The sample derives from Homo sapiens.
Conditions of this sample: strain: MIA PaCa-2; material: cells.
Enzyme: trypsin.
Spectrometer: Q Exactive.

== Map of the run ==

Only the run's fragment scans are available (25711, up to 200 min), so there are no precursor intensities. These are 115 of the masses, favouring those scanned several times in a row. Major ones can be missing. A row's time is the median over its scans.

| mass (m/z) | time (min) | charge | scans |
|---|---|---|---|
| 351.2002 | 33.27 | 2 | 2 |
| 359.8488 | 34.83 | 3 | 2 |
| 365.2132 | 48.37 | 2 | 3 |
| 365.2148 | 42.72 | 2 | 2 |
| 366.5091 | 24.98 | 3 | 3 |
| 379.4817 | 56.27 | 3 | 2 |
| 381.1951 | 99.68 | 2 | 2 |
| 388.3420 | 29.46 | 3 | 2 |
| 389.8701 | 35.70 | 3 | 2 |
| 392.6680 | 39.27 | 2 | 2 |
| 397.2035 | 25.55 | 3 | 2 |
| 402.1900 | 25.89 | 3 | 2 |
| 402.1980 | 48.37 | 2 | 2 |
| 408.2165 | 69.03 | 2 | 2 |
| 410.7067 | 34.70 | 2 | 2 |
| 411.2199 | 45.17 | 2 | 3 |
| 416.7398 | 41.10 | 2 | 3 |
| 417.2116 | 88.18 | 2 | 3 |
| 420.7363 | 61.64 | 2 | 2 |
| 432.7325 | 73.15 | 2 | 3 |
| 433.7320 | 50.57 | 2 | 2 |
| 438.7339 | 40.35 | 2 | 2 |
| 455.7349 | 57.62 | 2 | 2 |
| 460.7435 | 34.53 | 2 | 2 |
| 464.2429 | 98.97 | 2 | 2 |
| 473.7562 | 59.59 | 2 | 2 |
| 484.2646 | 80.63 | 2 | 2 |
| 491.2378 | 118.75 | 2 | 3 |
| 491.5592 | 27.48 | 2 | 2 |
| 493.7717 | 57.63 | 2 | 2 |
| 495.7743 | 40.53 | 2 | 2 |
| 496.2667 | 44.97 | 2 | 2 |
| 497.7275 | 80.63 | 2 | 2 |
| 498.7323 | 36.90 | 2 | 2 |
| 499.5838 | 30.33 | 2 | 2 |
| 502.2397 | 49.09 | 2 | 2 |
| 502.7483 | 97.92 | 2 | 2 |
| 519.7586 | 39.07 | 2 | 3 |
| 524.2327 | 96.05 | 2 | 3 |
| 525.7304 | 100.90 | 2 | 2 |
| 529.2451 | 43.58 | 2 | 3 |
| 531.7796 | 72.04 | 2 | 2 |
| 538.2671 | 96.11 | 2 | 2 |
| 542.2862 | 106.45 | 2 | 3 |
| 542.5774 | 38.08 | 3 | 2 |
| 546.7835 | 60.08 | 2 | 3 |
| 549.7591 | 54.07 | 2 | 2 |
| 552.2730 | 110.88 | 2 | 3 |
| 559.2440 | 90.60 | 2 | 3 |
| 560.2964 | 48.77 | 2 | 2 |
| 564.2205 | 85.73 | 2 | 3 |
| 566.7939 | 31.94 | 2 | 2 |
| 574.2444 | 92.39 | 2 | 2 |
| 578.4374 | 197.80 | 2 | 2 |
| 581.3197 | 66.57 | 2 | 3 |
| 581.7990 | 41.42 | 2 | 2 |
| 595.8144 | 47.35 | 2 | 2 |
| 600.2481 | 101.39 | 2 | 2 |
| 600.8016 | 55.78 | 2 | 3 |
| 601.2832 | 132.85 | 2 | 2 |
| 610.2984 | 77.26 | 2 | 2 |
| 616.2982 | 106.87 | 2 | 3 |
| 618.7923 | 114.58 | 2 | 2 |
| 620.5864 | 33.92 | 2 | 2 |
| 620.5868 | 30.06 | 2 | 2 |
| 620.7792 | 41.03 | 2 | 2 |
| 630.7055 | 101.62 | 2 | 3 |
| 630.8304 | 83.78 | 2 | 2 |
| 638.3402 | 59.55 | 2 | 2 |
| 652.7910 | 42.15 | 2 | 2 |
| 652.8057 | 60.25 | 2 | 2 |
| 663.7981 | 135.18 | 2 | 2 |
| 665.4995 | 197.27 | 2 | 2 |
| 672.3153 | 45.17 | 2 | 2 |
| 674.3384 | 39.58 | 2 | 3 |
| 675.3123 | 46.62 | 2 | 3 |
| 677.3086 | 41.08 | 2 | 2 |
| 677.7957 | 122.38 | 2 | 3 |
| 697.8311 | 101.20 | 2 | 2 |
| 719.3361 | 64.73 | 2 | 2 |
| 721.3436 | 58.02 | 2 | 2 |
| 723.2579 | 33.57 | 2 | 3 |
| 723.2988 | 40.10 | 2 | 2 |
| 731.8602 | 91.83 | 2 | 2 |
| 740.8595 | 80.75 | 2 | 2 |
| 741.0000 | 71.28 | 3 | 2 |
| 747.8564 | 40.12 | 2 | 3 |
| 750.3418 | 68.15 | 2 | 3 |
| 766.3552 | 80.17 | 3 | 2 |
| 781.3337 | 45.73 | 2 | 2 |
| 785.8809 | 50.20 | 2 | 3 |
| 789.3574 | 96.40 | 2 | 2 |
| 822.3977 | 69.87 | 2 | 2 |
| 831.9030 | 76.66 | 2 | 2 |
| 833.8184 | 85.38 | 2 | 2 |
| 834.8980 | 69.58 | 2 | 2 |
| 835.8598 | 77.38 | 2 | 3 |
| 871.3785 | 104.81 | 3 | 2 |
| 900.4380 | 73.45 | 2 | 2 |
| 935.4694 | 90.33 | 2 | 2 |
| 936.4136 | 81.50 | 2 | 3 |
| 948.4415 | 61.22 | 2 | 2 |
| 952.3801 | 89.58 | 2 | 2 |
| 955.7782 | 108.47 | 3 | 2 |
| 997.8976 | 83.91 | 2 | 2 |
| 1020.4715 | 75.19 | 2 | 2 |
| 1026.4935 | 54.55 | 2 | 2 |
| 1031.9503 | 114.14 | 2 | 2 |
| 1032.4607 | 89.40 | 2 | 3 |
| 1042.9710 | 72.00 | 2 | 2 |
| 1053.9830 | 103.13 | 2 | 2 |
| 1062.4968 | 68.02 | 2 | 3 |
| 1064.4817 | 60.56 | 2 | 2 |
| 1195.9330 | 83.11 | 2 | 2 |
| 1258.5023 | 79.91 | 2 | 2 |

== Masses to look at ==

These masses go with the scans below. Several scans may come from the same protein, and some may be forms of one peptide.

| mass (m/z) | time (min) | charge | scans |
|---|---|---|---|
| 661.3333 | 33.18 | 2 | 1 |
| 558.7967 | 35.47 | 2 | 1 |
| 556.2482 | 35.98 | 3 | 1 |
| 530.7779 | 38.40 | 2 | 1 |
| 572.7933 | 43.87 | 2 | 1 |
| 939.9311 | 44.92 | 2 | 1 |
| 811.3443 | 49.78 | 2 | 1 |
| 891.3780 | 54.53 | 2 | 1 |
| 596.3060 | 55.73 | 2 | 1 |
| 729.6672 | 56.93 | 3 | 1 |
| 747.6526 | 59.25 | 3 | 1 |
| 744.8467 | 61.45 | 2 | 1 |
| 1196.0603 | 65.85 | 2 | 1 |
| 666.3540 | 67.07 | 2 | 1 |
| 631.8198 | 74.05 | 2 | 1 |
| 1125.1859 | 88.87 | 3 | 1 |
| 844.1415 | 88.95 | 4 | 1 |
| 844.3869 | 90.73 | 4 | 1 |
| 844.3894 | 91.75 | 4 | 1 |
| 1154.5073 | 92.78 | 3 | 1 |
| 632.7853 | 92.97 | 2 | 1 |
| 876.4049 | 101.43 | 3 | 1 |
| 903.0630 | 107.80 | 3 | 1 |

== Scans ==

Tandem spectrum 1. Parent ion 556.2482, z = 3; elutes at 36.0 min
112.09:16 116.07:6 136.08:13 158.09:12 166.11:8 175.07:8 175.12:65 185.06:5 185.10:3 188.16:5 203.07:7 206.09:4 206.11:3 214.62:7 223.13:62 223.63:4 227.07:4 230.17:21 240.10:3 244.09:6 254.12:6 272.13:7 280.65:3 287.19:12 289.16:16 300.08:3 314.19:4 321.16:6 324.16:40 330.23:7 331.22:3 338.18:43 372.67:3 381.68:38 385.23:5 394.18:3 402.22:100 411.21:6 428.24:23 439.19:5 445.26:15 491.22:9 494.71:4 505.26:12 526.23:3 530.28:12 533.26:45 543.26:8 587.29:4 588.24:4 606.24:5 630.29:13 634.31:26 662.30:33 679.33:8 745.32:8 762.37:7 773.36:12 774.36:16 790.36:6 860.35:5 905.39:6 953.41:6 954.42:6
Fragment annotation:
- R-NH3 immonium, 112.09
- y1-NH3, 158.09
- y2++, 166.11
- int. DS-CO, 175.07
- y1, 175.12
- int. DS-H2O, 185.06
- int. DS, 203.07
- y3-NH3++, 214.62
- y3++, 223.13
- cleaved tag, 230.17
- int. QN[Deamidated], 244.09
- y4-NH3++, 272.13
- y4++, 280.65
- b1, 287.19
- y2-NH3, 314.19
- y5++, 324.16
- y2, 331.22
- y6-H2O++, 372.67
- y6++, 381.68
- b2, 402.22
- y3-NH3, 428.24
- y7++, 439.19
- y3, 445.26
- y8-NH3++, 494.71
- a3, 505.26
- b3, 533.26
- y4-NH3, 543.26
- y5-NH3, 630.29
- a4, 634.31
- b4, 662.30
- y6-NH3, 745.32
- a5, 762.37
- b5, 790.36
- y7-NH3, 860.35
- b6, 905.39
Best candidate: [TMT6plex]-GDMEQN[Deamidated]DSDNRR
Certainty: very strong
From: Ras GTPase-activating protein-binding protein 2 (G3BP2, Q9UN86)

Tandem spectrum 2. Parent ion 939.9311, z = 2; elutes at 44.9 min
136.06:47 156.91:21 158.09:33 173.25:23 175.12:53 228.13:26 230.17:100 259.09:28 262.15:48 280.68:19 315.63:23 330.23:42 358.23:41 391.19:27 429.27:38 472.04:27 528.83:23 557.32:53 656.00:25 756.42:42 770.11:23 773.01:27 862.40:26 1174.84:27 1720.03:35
Fragment annotation:
- y1-NH3, 158.09
- y1, 175.12
- cleaved tag, 230.17
- int. EE, 259.09
- y2, 262.15
- a1, 330.23
- b1, 358.23
- y3, 391.19
- b2, 429.27
- b3, 557.32
- b5, 756.42
Best candidate: [TMT6plex]-QAQAQESEEEEESR
Certainty: strong
From: DnaJ homolog subfamily C member 17 (DNAJC17, Q9NVM6)

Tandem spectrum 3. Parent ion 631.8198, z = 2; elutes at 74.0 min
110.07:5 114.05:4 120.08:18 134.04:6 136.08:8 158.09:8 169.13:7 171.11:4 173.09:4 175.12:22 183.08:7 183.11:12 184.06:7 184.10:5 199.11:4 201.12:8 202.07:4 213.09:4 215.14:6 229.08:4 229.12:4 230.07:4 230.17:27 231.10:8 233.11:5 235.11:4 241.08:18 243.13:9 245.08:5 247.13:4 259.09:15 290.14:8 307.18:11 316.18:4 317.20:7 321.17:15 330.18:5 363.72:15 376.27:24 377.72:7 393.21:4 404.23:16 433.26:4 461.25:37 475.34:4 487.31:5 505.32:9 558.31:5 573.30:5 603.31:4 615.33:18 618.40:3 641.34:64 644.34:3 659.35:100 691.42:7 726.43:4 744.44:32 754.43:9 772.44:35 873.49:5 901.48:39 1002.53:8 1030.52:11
Fragment annotation:
- y1, 134.04
- int. PT-CO, 171.11
- int. PT, 199.11
- int. EV-CO, 201.12
- int. TI, 215.14
- int. EV, 229.12
- cleaved tag, 230.17
- int. EE-CO, 231.10
- y2, 233.11
- int. EE-H2O, 241.08
- int. IE, 243.13
- int. EE, 259.09
- b1, 317.20
- b2, 404.23
- a3, 433.26
- b3, 461.25
- b4, 558.31
- b5-H2O, 641.34
- b5, 659.35
- a6, 744.44
- b6-H2O, 754.43
- b6, 772.44
- a7, 873.49
- b7, 901.48
- a8, 1002.53
- b8, 1030.52
Best candidate: [TMT6plex]-SSGPTIEEVD
Certainty: very strong
From: Heat shock cognate 71 kDa protein (HSPA8, P11142)

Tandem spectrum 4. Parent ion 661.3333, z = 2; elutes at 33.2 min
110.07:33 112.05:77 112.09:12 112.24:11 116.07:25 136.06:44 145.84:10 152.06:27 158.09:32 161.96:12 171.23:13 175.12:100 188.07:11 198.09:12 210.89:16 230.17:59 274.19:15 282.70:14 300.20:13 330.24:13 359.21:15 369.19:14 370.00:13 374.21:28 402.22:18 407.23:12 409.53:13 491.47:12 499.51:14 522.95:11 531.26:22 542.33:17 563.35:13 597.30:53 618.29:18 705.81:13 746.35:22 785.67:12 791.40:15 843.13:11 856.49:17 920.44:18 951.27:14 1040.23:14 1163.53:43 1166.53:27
Fragment annotation:
- R-NH3 immonium, 112.09
- y1-NH3, 158.09
- y1, 175.12
- cleaved tag, 230.17
- y2, 274.19
- b2, 402.22
- b3, 531.26
- b4, 618.29
- b5, 746.35
- y7, 791.40
- y8, 920.44
Best candidate: [TMT6plex]-GDESQSQSVR
Certainty: moderate
From: Target of EGR1 protein 1 (TOE1, Q96GM8), if the peptide is right

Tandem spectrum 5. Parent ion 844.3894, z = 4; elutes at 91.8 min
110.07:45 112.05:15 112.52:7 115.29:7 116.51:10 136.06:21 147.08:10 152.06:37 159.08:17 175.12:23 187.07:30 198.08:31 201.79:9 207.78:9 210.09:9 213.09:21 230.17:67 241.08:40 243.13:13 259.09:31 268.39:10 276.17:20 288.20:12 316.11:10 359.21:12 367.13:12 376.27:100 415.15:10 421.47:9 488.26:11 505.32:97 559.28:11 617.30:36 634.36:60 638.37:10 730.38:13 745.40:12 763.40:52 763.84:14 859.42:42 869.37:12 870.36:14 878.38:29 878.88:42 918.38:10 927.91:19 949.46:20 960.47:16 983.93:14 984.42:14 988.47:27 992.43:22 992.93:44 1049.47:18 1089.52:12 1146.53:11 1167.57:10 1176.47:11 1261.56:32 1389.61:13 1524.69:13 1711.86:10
Fragment annotation:
- H immonium, 110.07
- int. TG, 159.08
- int. GE, 187.07
- cleaved tag, 230.17
- int. EE-H2O, 241.08
- int. EL, 243.13
- int. EE, 259.09
- int. GEE, 316.11
- b1, 359.21
- int. HND, 367.13
- y1, 376.27
- b2, 488.26
- y2, 505.32
- b3, 617.30
- y3, 634.36
- b4, 730.38
- y4-H2O, 745.40
- y4, 763.40
- b11++, 763.84
- b5, 859.42
- b13-H2O++, 869.37
- b13++, 878.38
- b13++ iso1, 878.88
- b14++, 927.91
- y6, 949.46
- a6, 960.47
- b6, 988.47
- b15++, 992.43
- b15++ iso1, 992.93
- b7, 1089.52
- b8, 1146.53
- b9, 1261.56
- b10, 1389.61
Best candidate: [TMT6plex]-EEELEETGN[Deamidated]QHNDVEIEEAGEEEEK[TMT6plex]
Certainty: strong
From: Pinin (PNN, Q9H307)

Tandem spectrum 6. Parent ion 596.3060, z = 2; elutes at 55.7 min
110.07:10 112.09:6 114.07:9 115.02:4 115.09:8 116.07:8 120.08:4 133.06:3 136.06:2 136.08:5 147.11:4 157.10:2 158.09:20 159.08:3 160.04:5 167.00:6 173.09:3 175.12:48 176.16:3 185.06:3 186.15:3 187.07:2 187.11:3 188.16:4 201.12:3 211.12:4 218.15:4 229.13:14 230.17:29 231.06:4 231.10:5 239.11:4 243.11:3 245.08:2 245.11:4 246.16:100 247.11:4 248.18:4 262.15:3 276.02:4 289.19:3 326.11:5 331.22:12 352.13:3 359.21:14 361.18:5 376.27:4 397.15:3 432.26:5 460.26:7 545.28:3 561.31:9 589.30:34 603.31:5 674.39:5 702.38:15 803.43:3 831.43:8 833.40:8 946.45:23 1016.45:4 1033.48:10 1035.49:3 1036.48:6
Fragment annotation:
- R-NH3 immonium, 112.09
- y1-NH3, 158.09
- int. DA-CO, 159.08
- y1, 175.12
- int. DA, 187.07
- y2-NH3, 229.13
- cleaved tag, 230.17
- int. TE, 231.10
- int. ED, 245.08
- y2, 246.16
- a1, 331.22
- b1, 359.21
- y3, 361.18
- a2, 432.26
- b2, 460.26
- a3, 561.31
- b3, 589.30
- y5, 603.31
- a4, 674.39
- b4, 702.38
- a5, 803.43
- b5, 831.43
- y7, 833.40
- b6, 946.45
Best candidate: [TMT6plex]-ETELEDAR
Certainty: very strong
From: SH3 domain-binding protein 5 (SH3BP5, O60239)

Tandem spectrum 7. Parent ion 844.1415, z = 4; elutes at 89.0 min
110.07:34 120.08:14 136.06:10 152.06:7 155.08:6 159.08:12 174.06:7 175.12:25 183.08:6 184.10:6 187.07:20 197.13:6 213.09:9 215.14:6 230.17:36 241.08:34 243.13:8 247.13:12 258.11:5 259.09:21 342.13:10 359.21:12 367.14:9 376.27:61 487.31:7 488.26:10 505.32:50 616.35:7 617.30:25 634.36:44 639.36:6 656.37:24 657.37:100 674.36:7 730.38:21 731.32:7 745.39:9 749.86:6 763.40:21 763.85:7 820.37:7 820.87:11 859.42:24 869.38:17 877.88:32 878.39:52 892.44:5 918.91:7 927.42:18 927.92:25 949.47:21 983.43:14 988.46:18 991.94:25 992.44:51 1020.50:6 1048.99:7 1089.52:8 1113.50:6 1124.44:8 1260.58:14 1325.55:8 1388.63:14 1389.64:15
Relative to scan 5, the neutral mass is about 0.99 Da lighter. Recurring here: that scan's b5, b6, b7, y1, y2, y3, y4 and y6. Moved by the same mass, divided by the ion's charge: that scan's b9 to 1260.58, b10 to 1388.63, b13++ to 877.88, b14++ to 927.42, b15++ to 991.94.
Fragment annotation:
- H immonium, 110.07
- int. TG, 159.08
- int. GE, 187.07
- int. EL-CO, 215.14
- cleaved tag, 230.17
- int. EE-H2O, 241.08
- int. EL, 243.13
- int. EAG, 258.11
- int. EE, 259.09
- b1, 359.21
- int. HND, 367.14
- y1, 376.27
- y2-H2O, 487.31
- b2, 488.26
- y2, 505.32
- y3-H2O, 616.35
- b3, 617.30
- y3, 634.36
- b4, 730.38
- y4-H2O, 745.39
- y4, 763.40
- b12++, 820.37
- b12++ iso1, 820.87
- b5, 859.42
- b13-NH3++, 869.38
- b13++, 877.88
- b13++ iso1, 878.39
- y5, 892.44
- b14-NH3++, 918.91
- b14++, 927.42
- b14++ iso1, 927.92
- y6, 949.47
- b15-NH3++, 983.43
- b6, 988.46
- b15++, 991.94
- b15++ iso1, 992.44
- y7, 1020.50
- b7, 1089.52
- b9, 1260.58
- b10, 1388.63
- b10 iso1, 1389.64
Best candidate: [TMT6plex]-EEELEETGNQHNDVEIEEAGEEEEK[TMT6plex]
Certainty: very strong
From: Pinin (PNN, Q9H307)

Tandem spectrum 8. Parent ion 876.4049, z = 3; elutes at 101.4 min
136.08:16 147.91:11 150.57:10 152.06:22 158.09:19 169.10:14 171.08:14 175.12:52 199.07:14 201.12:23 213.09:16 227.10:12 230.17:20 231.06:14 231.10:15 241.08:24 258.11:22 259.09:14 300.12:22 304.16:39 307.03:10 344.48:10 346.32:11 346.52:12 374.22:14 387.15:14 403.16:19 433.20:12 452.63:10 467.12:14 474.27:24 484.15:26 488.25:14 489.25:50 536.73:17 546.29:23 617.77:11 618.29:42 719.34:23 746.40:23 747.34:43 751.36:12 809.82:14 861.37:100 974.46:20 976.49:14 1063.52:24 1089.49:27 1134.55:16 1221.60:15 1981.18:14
Fragment annotation:
- y1-NH3, 158.09
- y1, 175.12
- int. SL, 201.12
- int. ET-H2O, 213.09
- cleaved tag, 230.17
- int. ET, 231.10
- int. EE-H2O, 241.08
- int. EE, 259.09
- y2, 304.16
- b2, 374.22
- y3, 433.20
- b3, 489.25
- y4, 546.29
- b4, 618.29
- a5, 719.34
- y6, 746.40
- b5, 747.34
- b6, 861.37
- b7, 974.46
- y8, 976.49
- y9, 1063.52
- b8, 1089.49
- y10, 1134.55
- y11, 1221.60
Best candidate: [TMT6plex]-GSDEENLDSETSASTESLLEER
Certainty: very strong
From: Unconventional myosin-IXb (MYO9B, Q13459)

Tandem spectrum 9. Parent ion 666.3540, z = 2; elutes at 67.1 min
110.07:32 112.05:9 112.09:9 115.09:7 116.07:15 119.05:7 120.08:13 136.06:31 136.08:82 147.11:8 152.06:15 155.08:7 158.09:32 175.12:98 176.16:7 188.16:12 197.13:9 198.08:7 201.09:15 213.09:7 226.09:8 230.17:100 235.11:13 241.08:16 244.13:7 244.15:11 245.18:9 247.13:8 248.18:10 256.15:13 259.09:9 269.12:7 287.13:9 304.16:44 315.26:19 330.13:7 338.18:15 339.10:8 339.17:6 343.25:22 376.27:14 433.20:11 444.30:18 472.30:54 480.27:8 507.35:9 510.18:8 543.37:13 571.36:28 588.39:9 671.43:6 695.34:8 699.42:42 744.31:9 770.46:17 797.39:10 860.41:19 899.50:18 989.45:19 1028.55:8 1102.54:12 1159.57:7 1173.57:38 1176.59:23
Fragment annotation:
- R-NH3 immonium, 112.09
- y1-NH3, 158.09
- y1, 175.12
- int. AE, 201.09
- cleaved tag, 230.17
- int. EE-H2O, 241.08
- int. EE, 259.09
- y2-NH3, 287.13
- y2, 304.16
- a1, 315.26
- int. AEE, 330.13
- b1, 343.25
- y3, 433.20
- a2, 444.30
- b2, 472.30
- a3, 543.37
- b3, 571.36
- a4, 671.43
- b4, 699.42
- y6-NH3, 744.31
- b5, 770.46
- y7, 860.41
- b6, 899.50
- y8, 989.45
- b7, 1028.55
Best candidate: [TMT6plex]-LEVQAEEER
Certainty: very strong
From: Pinin (PNN, Q9H307)

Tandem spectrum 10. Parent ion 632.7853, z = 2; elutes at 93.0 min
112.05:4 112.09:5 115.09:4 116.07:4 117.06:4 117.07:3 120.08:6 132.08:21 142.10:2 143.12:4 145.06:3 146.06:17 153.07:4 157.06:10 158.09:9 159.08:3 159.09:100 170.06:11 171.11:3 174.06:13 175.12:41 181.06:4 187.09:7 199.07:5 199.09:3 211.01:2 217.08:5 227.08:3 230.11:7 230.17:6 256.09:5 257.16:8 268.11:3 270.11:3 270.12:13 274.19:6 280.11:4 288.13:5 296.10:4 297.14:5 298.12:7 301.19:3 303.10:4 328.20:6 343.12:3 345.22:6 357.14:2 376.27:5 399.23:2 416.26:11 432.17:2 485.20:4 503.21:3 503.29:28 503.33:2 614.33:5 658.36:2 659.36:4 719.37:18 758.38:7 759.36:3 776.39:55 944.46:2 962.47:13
Fragment annotation:
- R-NH3 immonium, 112.09
- int. GS-CO, 117.07
- int. AV-CO, 143.12
- int. GS, 145.06
- a1, 146.06
- y1-NH3, 158.09
- int. SA, 159.08
- W immonium, 159.09
- int. AV, 171.11
- b1, 174.06
- y1, 175.12
- int. SE-H2O, 199.07
- int. SE, 217.08
- int. SAA, 230.11
- y2-NH3, 257.16
- y2, 274.19
- b2, 303.10
- y3-NH3, 328.20
- y3, 345.22
- y4-NH3, 399.23
- y4, 416.26
- y5, 503.29
- y6-H2O, 614.33
- y7, 719.37
- y8-H2O, 758.38
- y8-NH3, 759.36
- y8, 776.39
- y9-H2O, 944.46
- y9, 962.47
Best candidate: [Acetyl]-MEWGSESAAVR
Certainty: very strong
From: Endoplasmic reticulum metallopeptidase 1 (ERMP1, Q7Z2K6)

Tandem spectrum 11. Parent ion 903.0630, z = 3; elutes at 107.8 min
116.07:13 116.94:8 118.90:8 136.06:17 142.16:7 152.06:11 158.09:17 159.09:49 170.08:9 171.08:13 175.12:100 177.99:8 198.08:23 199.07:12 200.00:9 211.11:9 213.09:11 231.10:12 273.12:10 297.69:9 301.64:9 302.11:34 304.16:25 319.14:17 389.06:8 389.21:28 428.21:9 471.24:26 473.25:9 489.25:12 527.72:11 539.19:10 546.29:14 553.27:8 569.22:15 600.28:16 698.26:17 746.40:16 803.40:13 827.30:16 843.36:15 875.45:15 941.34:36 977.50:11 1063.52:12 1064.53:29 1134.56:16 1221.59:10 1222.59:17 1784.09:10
Compared with scan 8, the neutral mass is about 79.97 Da heavier. Recurring here: that scan's y1, y2, y4, y6, y9, y10 and y11. Shifted by that mass: that scan's b3 to 569.22, b4 to 698.26, b5 to 827.30, b6 to 941.34.
Fragment annotation:
- y1-NH3, 158.09
- y1, 175.12
- int. ET-H2O, 213.09
- int. ET, 231.10
- y2, 304.16
- b3-H3PO4, 471.24
- y4, 546.29
- b3, 569.22
- b4-H3PO4, 600.28
- b4, 698.26
- y6, 746.40
- b5, 827.30
- b6-H3PO4, 843.36
- y7, 875.45
- b6, 941.34
- y9, 1063.52
- y10, 1134.56
- y11, 1221.59
Best candidate: [TMT6plex]-GS[Phospho]DEENLDSETSASTESLLEER
Certainty: very strong
From: Unconventional myosin-IXb (MYO9B, Q13459)

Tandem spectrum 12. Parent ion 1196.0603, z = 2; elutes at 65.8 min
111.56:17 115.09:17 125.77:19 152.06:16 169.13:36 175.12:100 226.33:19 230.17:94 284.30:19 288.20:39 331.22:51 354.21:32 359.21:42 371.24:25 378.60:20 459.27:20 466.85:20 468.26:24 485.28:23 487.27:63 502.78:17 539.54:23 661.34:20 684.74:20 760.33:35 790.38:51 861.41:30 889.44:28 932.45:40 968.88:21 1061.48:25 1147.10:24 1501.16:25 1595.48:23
Fragment annotation:
- y1, 175.12
- cleaved tag, 230.17
- a1, 331.22
- y3-NH3, 354.21
- b1, 359.21
- y3, 371.24
- a2, 459.27
- y4-NH3, 468.26
- y4, 485.28
- b2, 487.27
- b4, 661.34
- b5, 790.38
- b6, 861.41
- b7, 932.45
- b8, 1061.48
Best candidate: [TMT6plex]-EQSSEAAETGVSENEENPVR
Certainty: very strong
From: Sister chromatid cohesion protein PDS5 homolog A (PDS5A, Q29RF7)

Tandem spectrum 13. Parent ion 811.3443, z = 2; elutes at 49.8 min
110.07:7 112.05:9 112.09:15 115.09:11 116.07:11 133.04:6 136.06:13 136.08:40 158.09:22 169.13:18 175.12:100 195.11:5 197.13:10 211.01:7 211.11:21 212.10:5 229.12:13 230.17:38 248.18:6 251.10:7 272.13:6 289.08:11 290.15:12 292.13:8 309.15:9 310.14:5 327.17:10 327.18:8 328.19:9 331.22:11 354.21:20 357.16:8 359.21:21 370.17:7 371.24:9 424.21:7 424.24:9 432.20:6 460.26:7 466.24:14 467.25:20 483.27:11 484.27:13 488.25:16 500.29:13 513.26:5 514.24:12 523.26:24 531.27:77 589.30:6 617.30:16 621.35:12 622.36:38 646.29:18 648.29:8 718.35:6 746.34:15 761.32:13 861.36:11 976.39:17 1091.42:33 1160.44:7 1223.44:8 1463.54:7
Fragment annotation:
- R-NH3 immonium, 112.09
- C(cam) immonium, 133.04
- y1-NH3, 158.09
- int. PV-CO, 169.13
- y1, 175.12
- int. PV, 197.13
- cleaved tag, 230.17
- a1, 331.22
- y3-NH3, 354.21
- int. C[Carbamidomethyl]PV, 357.16
- b1, 359.21
- y3, 371.24
- a2, 460.26
- b2, 488.25
- y4-H2O, 513.26
- y4-NH3, 514.24
- y4, 531.27
- a3, 589.30
- b3, 617.30
- y5, 646.29
- a4, 718.35
- b4, 746.34
- y6, 761.32
- b5, 861.36
- b6, 976.39
- b7, 1091.42
Best candidate: [TMT6plex]-EEEEDDDC[Carbamidomethyl]PVR
Certainty: very strong
From: Coiled-coil domain-containing protein 117 (CCDC117, Q8IWD4)

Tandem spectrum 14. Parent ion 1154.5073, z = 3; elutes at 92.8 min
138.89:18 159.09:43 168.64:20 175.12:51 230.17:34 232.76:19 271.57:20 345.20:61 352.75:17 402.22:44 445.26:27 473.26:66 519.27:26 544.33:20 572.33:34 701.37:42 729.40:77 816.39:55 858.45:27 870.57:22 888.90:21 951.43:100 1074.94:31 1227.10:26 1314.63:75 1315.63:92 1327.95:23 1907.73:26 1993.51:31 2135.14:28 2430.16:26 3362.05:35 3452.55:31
Fragment annotation:
- W immonium, 159.09
- y1, 175.12
- cleaved tag, 230.17
- b1, 345.20
- b2, 402.22
- a3, 445.26
- b3, 473.26
- y4, 519.27
- a4, 544.33
- b4, 572.33
- b5, 701.37
- y6, 729.40
- b6, 816.39
- y7, 858.45
- y11, 1314.63
- y11 iso1, 1315.63
Best candidate: [TMT6plex]-DGAVEDEEGEGEDGEERDPETEEPLWASR
Certainty: strong
From: Inner nuclear membrane protein Man1 (LEMD3, Q9Y2U8)

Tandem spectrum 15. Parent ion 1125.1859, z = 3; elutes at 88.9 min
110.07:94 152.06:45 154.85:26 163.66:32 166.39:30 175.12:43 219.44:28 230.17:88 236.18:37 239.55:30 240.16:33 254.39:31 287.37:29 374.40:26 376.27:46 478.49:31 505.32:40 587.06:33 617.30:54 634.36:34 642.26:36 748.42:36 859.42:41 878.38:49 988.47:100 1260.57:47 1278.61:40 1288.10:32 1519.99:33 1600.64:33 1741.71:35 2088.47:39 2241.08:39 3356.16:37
The same neutral mass as scan 7, in a different charge state and at about the same time. Recurring here: scan 7's b3, b5, b6, b9, y1, y2 and y3.
Fragment annotation:
- H immonium, 110.07
- cleaved tag, 230.17
- y1, 376.27
- y2, 505.32
- b3, 617.30
- y3, 634.36
- b5, 859.42
- b6, 988.47
- b9, 1260.57
Best candidate: [TMT6plex]-EEELEETGNQHNDVEIEEAGEEEEK[TMT6plex]
Certainty: strong
From: Pinin (PNN, Q9H307)

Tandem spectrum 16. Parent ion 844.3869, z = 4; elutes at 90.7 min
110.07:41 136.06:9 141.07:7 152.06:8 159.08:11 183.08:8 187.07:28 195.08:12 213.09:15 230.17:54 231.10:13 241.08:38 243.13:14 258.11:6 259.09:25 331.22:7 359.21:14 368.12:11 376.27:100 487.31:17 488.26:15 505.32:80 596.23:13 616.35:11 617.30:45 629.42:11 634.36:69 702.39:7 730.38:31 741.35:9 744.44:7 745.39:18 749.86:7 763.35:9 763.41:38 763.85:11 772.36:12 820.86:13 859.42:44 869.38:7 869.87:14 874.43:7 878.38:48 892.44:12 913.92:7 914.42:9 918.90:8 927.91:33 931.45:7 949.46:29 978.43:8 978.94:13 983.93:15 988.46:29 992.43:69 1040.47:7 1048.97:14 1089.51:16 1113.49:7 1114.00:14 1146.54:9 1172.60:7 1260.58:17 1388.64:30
The same precursor as scan 5. A modification may sit on another residue here, which would move the fragments between the two sites. Recurring here: scan 5's b13++, b14++, b15++, y1, y2, y3, y4 and y6.
Fragment annotation:
- H immonium, 110.07
- int. TG-H2O, 141.07
- int. TG, 159.08
- int. GE, 187.07
- int. ET-H2O, 213.09
- cleaved tag, 230.17
- int. ET, 231.10
- int. EE-H2O, 241.08
- int. EL, 243.13
- int. EAG, 258.11
- int. EE, 259.09
- a1, 331.22
- b1, 359.21
- int. HN[Deamidated]D, 368.12
- y1, 376.27
- y2-H2O, 487.31
- b2, 488.26
- y2, 505.32
- y3-H2O, 616.35
- b3, 617.30
- y3, 634.36
- a4, 702.39
- b4, 730.38
- y4-H2O, 745.39
- b11++, 763.35
- y4, 763.41
- b11++ iso1, 763.85
- b12++, 820.86
- b5, 859.42
- b13-H2O++, 869.38
- b13-NH3++, 869.87
- y5-H2O, 874.43
- b13++, 878.38
- y5, 892.44
- b14-H2O++, 918.90
- b14++, 927.91
- y6-H2O, 931.45
- y6, 949.46
- b15-NH3++, 983.93
- b6, 988.46
- b15++, 992.43
- b16++, 1048.97
- b7, 1089.51
- b17++, 1113.49
- b17++ iso1, 1114.00
- b8, 1146.54
- b9, 1260.58
- b10, 1388.64
Best candidate: [TMT6plex]-EEELEETGNQHN[Deamidated]DVEIEEAGEEEEK[TMT6plex]
Certainty: strong
Alternative assignments: [TMT6plex]-EEELEETGN[Deamidated]QHNDVEIEEAGEEEEK[TMT6plex], very weak
The doubt is over which residue is modified.
From: Pinin (PNN, Q9H307)

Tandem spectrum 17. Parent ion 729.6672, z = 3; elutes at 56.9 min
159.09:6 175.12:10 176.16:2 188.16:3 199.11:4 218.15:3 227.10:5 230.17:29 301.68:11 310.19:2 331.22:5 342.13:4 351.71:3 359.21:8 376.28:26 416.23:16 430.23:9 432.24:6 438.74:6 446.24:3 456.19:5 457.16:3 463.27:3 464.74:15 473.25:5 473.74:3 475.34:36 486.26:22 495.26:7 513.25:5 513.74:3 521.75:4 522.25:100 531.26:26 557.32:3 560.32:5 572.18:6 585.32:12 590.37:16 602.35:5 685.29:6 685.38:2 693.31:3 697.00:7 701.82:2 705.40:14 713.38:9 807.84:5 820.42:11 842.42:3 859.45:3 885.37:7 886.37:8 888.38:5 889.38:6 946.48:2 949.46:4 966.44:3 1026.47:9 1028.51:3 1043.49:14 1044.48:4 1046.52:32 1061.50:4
Fragment annotation:
- int. PE-CO, 199.11
- int. PE, 227.10
- cleaved tag, 230.17
- b3++, 301.68
- a1, 331.22
- int. DPE, 342.13
- b1, 359.21
- y1, 376.28
- b5++, 430.23
- b2, 446.24
- int. DPED, 457.16
- b6-H3PO4++, 464.74
- y2, 475.34
- b7-H3PO4++, 522.25
- int. PEDDD, 572.18
- b3-NH3, 585.32
- y3, 590.37
- b3, 602.35
- precursor-H3PO4+++, 697.00
- y4, 705.40
- b4-NH3, 713.38
- b12-H3PO4++, 807.84
- y5, 820.42
- b5-NH3, 842.42
- b5, 859.45
- y6, 949.46
- y7-H2O, 1028.51
- b7-H3PO4, 1043.49
- y7, 1046.52
Best candidate: [TMT6plex]-ESRQES[Phospho]DPEDDDVK[TMT6plex]
Certainty: very strong
From: Pinin (PNN, Q9H307)

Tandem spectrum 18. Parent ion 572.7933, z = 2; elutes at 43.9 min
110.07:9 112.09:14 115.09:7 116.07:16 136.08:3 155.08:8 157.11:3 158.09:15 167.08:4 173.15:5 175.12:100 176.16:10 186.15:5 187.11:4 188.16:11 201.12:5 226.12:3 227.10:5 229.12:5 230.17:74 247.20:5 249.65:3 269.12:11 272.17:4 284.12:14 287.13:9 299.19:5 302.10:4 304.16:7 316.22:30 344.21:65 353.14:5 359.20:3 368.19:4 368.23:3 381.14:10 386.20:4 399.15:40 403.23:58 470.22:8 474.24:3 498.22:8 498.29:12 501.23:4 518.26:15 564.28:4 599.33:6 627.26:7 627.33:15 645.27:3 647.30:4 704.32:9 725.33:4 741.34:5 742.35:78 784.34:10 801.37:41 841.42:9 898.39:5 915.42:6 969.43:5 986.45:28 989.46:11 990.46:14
Fragment annotation:
- R-NH3 immonium, 112.09
- int. PG, 155.08
- y1-H2O, 157.11
- y1-NH3, 158.09
- y1, 175.12
- int. VE-CO, 201.12
- int. VE, 229.12
- cleaved tag, 230.17
- int. PGE, 284.12
- y2-NH3, 287.13
- int. GED, 302.10
- y2, 304.16
- a1, 316.22
- b1, 344.21
- y3-NH3, 386.20
- int. PGED, 399.15
- y3, 403.23
- int. PGEDV, 498.22
- b3, 498.29
- y4-NH3, 501.23
- y4, 518.26
- precursor-NH3++, 564.28
- a4, 599.33
- int. PGEDVE, 627.26
- b4, 627.33
- y5, 647.30
- y6, 704.32
- b5-NH3, 725.33
- b5, 742.35
- y7-NH3, 784.34
- y7, 801.37
- b6, 841.42
Best candidate: [TMT6plex]-NPGEDVER
Certainty: very strong
From: ATP-dependent RNA helicase DDX55 (DDX55, Q8NHQ9)

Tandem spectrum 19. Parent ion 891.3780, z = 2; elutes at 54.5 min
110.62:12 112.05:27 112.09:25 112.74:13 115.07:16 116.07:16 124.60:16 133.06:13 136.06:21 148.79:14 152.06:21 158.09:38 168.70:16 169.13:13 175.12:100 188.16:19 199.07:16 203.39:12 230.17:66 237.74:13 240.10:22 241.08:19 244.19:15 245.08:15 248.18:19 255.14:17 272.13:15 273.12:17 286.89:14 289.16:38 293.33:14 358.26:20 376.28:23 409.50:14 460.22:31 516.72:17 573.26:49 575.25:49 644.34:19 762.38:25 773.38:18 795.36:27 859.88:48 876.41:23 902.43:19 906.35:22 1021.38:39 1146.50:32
Fragment annotation:
- R-NH3 immonium, 112.09
- y1-NH3, 158.09
- y1, 175.12
- cleaved tag, 230.17
- y2-NH3, 272.13
- y2, 289.16
- b2, 460.22
- b3, 575.25
- y7, 876.41
- b6, 906.35
- b7, 1021.38
Best candidate: [TMT6plex]-DDDESDDTLEENR
Certainty: very strong
From: Keratinocyte-associated transmembrane protein 2 (KCT2, Q8NC54) (or a close relative)

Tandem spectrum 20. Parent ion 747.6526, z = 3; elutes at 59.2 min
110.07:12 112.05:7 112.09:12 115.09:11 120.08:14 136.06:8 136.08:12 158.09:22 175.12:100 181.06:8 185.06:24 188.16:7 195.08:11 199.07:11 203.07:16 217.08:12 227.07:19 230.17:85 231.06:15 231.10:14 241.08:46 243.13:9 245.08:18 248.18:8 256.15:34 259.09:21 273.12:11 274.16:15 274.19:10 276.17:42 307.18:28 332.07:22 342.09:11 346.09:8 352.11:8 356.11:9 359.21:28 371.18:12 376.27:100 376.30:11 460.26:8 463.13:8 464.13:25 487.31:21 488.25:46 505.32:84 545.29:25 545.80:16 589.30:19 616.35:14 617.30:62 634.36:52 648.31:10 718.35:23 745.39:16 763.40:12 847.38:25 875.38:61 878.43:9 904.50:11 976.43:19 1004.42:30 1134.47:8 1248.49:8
Fragment annotation:
- cleaved tag, 230.17
- int. DDD, 346.09
- b1, 359.21
- y1, 376.27
- a2, 460.26
- y2-H2O, 487.31
- b2, 488.25
- y2, 505.32
- a3, 589.30
- y3-H2O, 616.35
- b3, 617.30
- y3, 634.36
- y4-H2O, 745.39
- y4, 763.40
- a5, 847.38
- b5, 875.38
- y5, 878.43
- y6-NH3, 976.43
- b6, 1004.42
- b8, 1248.49
Best candidate: [TMT6plex]-EEEEEEEDDDEEEK[TMT6plex]
Certainty: very strong
From: Protein phosphatase 1F (PPM1F, P49593)

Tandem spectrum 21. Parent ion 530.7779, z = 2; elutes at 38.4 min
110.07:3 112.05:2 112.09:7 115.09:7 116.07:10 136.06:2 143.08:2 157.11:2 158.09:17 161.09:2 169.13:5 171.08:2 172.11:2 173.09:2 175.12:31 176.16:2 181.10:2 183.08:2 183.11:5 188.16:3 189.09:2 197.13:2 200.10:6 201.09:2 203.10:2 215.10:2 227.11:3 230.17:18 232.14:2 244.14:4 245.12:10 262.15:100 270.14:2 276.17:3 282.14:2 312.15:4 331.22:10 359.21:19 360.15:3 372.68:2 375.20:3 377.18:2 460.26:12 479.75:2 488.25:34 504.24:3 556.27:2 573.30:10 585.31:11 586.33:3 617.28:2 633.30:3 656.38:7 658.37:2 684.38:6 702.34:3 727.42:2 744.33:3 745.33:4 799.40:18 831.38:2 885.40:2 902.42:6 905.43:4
Fragment annotation:
- R-NH3 immonium, 112.09
- y1-H2O, 157.11
- y1-NH3, 158.09
- int. PV-CO, 169.13
- y1, 175.12
- int. PV, 197.13
- int. VD, 215.10
- cleaved tag, 230.17
- y2-H2O, 244.14
- y2-NH3, 245.12
- y2, 262.15
- int. PVD, 312.15
- a1, 331.22
- b1, 359.21
- y3-NH3, 360.15
- y3, 377.18
- a2, 460.26
- b2, 488.25
- y5-NH3, 556.27
- y5, 573.30
- b3, 585.31
- a4, 656.38
- b4, 684.38
- y6, 702.34
- b5, 799.40
Best candidate: [TMT6plex]-EEPVDSR
Certainty: very strong
From: Methyl-CpG-binding protein 2 (MECP2, P51608)

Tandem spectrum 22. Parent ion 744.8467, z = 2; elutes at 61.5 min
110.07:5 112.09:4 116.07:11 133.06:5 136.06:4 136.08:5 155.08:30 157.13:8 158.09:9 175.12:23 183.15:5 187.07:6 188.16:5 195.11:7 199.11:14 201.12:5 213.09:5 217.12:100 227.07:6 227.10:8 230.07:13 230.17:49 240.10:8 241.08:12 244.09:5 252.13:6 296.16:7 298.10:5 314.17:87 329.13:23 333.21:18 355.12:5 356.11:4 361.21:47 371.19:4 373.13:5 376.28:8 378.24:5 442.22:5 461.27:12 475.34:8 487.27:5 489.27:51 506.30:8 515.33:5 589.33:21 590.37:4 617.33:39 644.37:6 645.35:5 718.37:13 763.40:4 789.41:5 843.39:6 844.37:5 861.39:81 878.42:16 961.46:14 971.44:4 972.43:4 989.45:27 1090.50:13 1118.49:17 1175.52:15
Fragment annotation:
- int. GP, 155.08
- int. EG, 187.07
- int. PP, 195.11
- y2-H2O, 199.11
- y2, 217.12
- cleaved tag, 230.17
- int. DQ, 244.09
- int. GPP, 252.13
- y3-H2O, 296.16
- y3, 314.17
- a1, 333.21
- int. QED-H2O, 355.12
- b1, 361.21
- y4, 371.19
- int. QED, 373.13
- a2, 461.27
- b2, 489.27
- a3, 589.33
- b3, 617.33
- b5-H2O, 843.39
- b5-NH3, 844.37
- b5, 861.39
- a6, 961.46
- b6-H2O, 971.44
- b6-NH3, 972.43
- b6, 989.45
- a7, 1090.50
- b7, 1118.49
- b8, 1175.52
Best candidate: [TMT6plex]-MQQEDQEGPPT
Certainty: very strong
From: DnaJ homolog subfamily C member 17 (DNAJC17, Q9NVM6)

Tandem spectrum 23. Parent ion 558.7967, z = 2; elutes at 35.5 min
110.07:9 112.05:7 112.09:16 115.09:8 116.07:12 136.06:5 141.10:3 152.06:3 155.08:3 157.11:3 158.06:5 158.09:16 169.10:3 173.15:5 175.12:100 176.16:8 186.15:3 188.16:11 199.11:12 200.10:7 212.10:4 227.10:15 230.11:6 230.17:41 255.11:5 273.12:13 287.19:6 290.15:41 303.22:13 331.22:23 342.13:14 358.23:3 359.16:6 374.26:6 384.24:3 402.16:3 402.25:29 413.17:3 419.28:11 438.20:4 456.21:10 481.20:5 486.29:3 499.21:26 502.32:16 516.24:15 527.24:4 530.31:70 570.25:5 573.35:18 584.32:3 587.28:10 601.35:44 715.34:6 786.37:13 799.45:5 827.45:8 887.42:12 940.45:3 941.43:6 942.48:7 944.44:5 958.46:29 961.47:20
Fragment annotation:
- R-NH3 immonium, 112.09
- int. AP-CO, 141.10
- y1-H2O, 157.11
- y1-NH3, 158.09
- int. AP, 169.10
- y1, 175.12
- int. PE-CO, 199.11
- int. AQ, 200.10
- int. PE, 227.10
- cleaved tag, 230.17
- y2-NH3, 273.12
- y2, 290.15
- a1, 303.22
- b1, 331.22
- int. PED, 342.13
- a2, 374.26
- b2-H2O, 384.24
- y3-NH3, 402.16
- b2, 402.25
- int. APED, 413.17
- y4-NH3, 499.21
- a3, 502.32
- y4, 516.24
- b3, 530.31
- y5-NH3, 570.25
- a4, 573.35
- b4-NH3, 584.32
- y5, 587.28
- b4, 601.35
- y6, 715.34
- y7, 786.37
- a6, 799.45
- b6, 827.45
- b7, 942.48
Best candidate: [TMT6plex]-TAQAPEDR
Certainty: very strong
From: Dynamin-binding protein (DNMBP, Q6XZF7)

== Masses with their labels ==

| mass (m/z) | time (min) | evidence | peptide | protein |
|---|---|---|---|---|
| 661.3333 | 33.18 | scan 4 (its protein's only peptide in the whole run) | [TMT6plex]-GDESQSQSVR (uncertain) | TOE1, if the peptide is right (rests on one peptide) |
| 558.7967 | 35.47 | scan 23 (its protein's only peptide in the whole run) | [TMT6plex]-TAQAPEDR | DNMBP (rests on one peptide) |
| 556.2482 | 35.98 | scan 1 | [TMT6plex]-GDMEQN[Deamidated]DSDNRR | G3BP2 |
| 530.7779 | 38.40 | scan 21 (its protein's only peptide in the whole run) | [TMT6plex]-EEPVDSR | MECP2 (rests on one peptide) |
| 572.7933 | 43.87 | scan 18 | [TMT6plex]-NPGEDVER | DDX55 |
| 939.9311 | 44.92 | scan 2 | [TMT6plex]-QAQAQESEEEEESR | DNAJC17 |
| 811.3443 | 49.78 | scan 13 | [TMT6plex]-EEEEDDDC[Carbamidomethyl]PVR | CCDC117 |
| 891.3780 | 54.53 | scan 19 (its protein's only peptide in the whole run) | [TMT6plex]-DDDESDDTLEENR | KCT2 (or a close relative) (rests on one peptide) |
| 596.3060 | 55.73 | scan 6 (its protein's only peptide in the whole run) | [TMT6plex]-ETELEDAR | SH3BP5 (rests on one peptide) |
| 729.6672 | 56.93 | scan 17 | [TMT6plex]-ESRQES[Phospho]DPEDDDVK[TMT6plex] | PNN |
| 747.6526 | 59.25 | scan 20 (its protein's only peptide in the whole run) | [TMT6plex]-EEEEEEEDDDEEEK[TMT6plex] | PPM1F (rests on one peptide) |
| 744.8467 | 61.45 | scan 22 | [TMT6plex]-MQQEDQEGPPT | DNAJC17 |
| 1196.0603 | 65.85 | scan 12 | [TMT6plex]-EQSSEAAETGVSENEENPVR | PDS5A |
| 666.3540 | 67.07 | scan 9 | [TMT6plex]-LEVQAEEER | PNN |
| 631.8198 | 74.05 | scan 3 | [TMT6plex]-SSGPTIEEVD | HSPA8 |
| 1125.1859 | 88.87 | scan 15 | [TMT6plex]-EEELEETGNQHNDVEIEEAGEEEEK[TMT6plex] | PNN |
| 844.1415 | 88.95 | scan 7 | [TMT6plex]-EEELEETGNQHNDVEIEEAGEEEEK[TMT6plex] | PNN |
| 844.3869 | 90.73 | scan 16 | [TMT6plex]-EEELEETGNQHN[Deamidated]DVEIEEAGEEEEK[TMT6plex] (site uncertain) | PNN |
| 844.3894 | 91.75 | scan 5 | [TMT6plex]-EEELEETGN[Deamidated]QHNDVEIEEAGEEEEK[TMT6plex] | PNN |
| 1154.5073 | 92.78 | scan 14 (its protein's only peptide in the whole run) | [TMT6plex]-DGAVEDEEGEGEDGEERDPETEEPLWASR | LEMD3 (rests on one peptide) |
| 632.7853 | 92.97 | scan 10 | [Acetyl]-MEWGSESAAVR | ERMP1 |
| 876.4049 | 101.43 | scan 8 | [TMT6plex]-GSDEENLDSETSASTESLLEER | MYO9B |
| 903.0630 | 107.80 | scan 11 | [TMT6plex]-GS[Phospho]DEENLDSETSASTESLLEER | MYO9B |

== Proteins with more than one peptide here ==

- Scans 2 and 22: 2 peptides of DnaJ homolog subfamily C member 17 (DNAJC17, Q9NVM6). These scans cover residues 106-119 and 294-304 of its 304 residues.
- Scans 5, 7, 9, 15, 16 and 17: 3 peptides of Pinin (PNN, Q9H307). These scans cover residues 95-108, 177-185 and 316-340 of its 717 residues.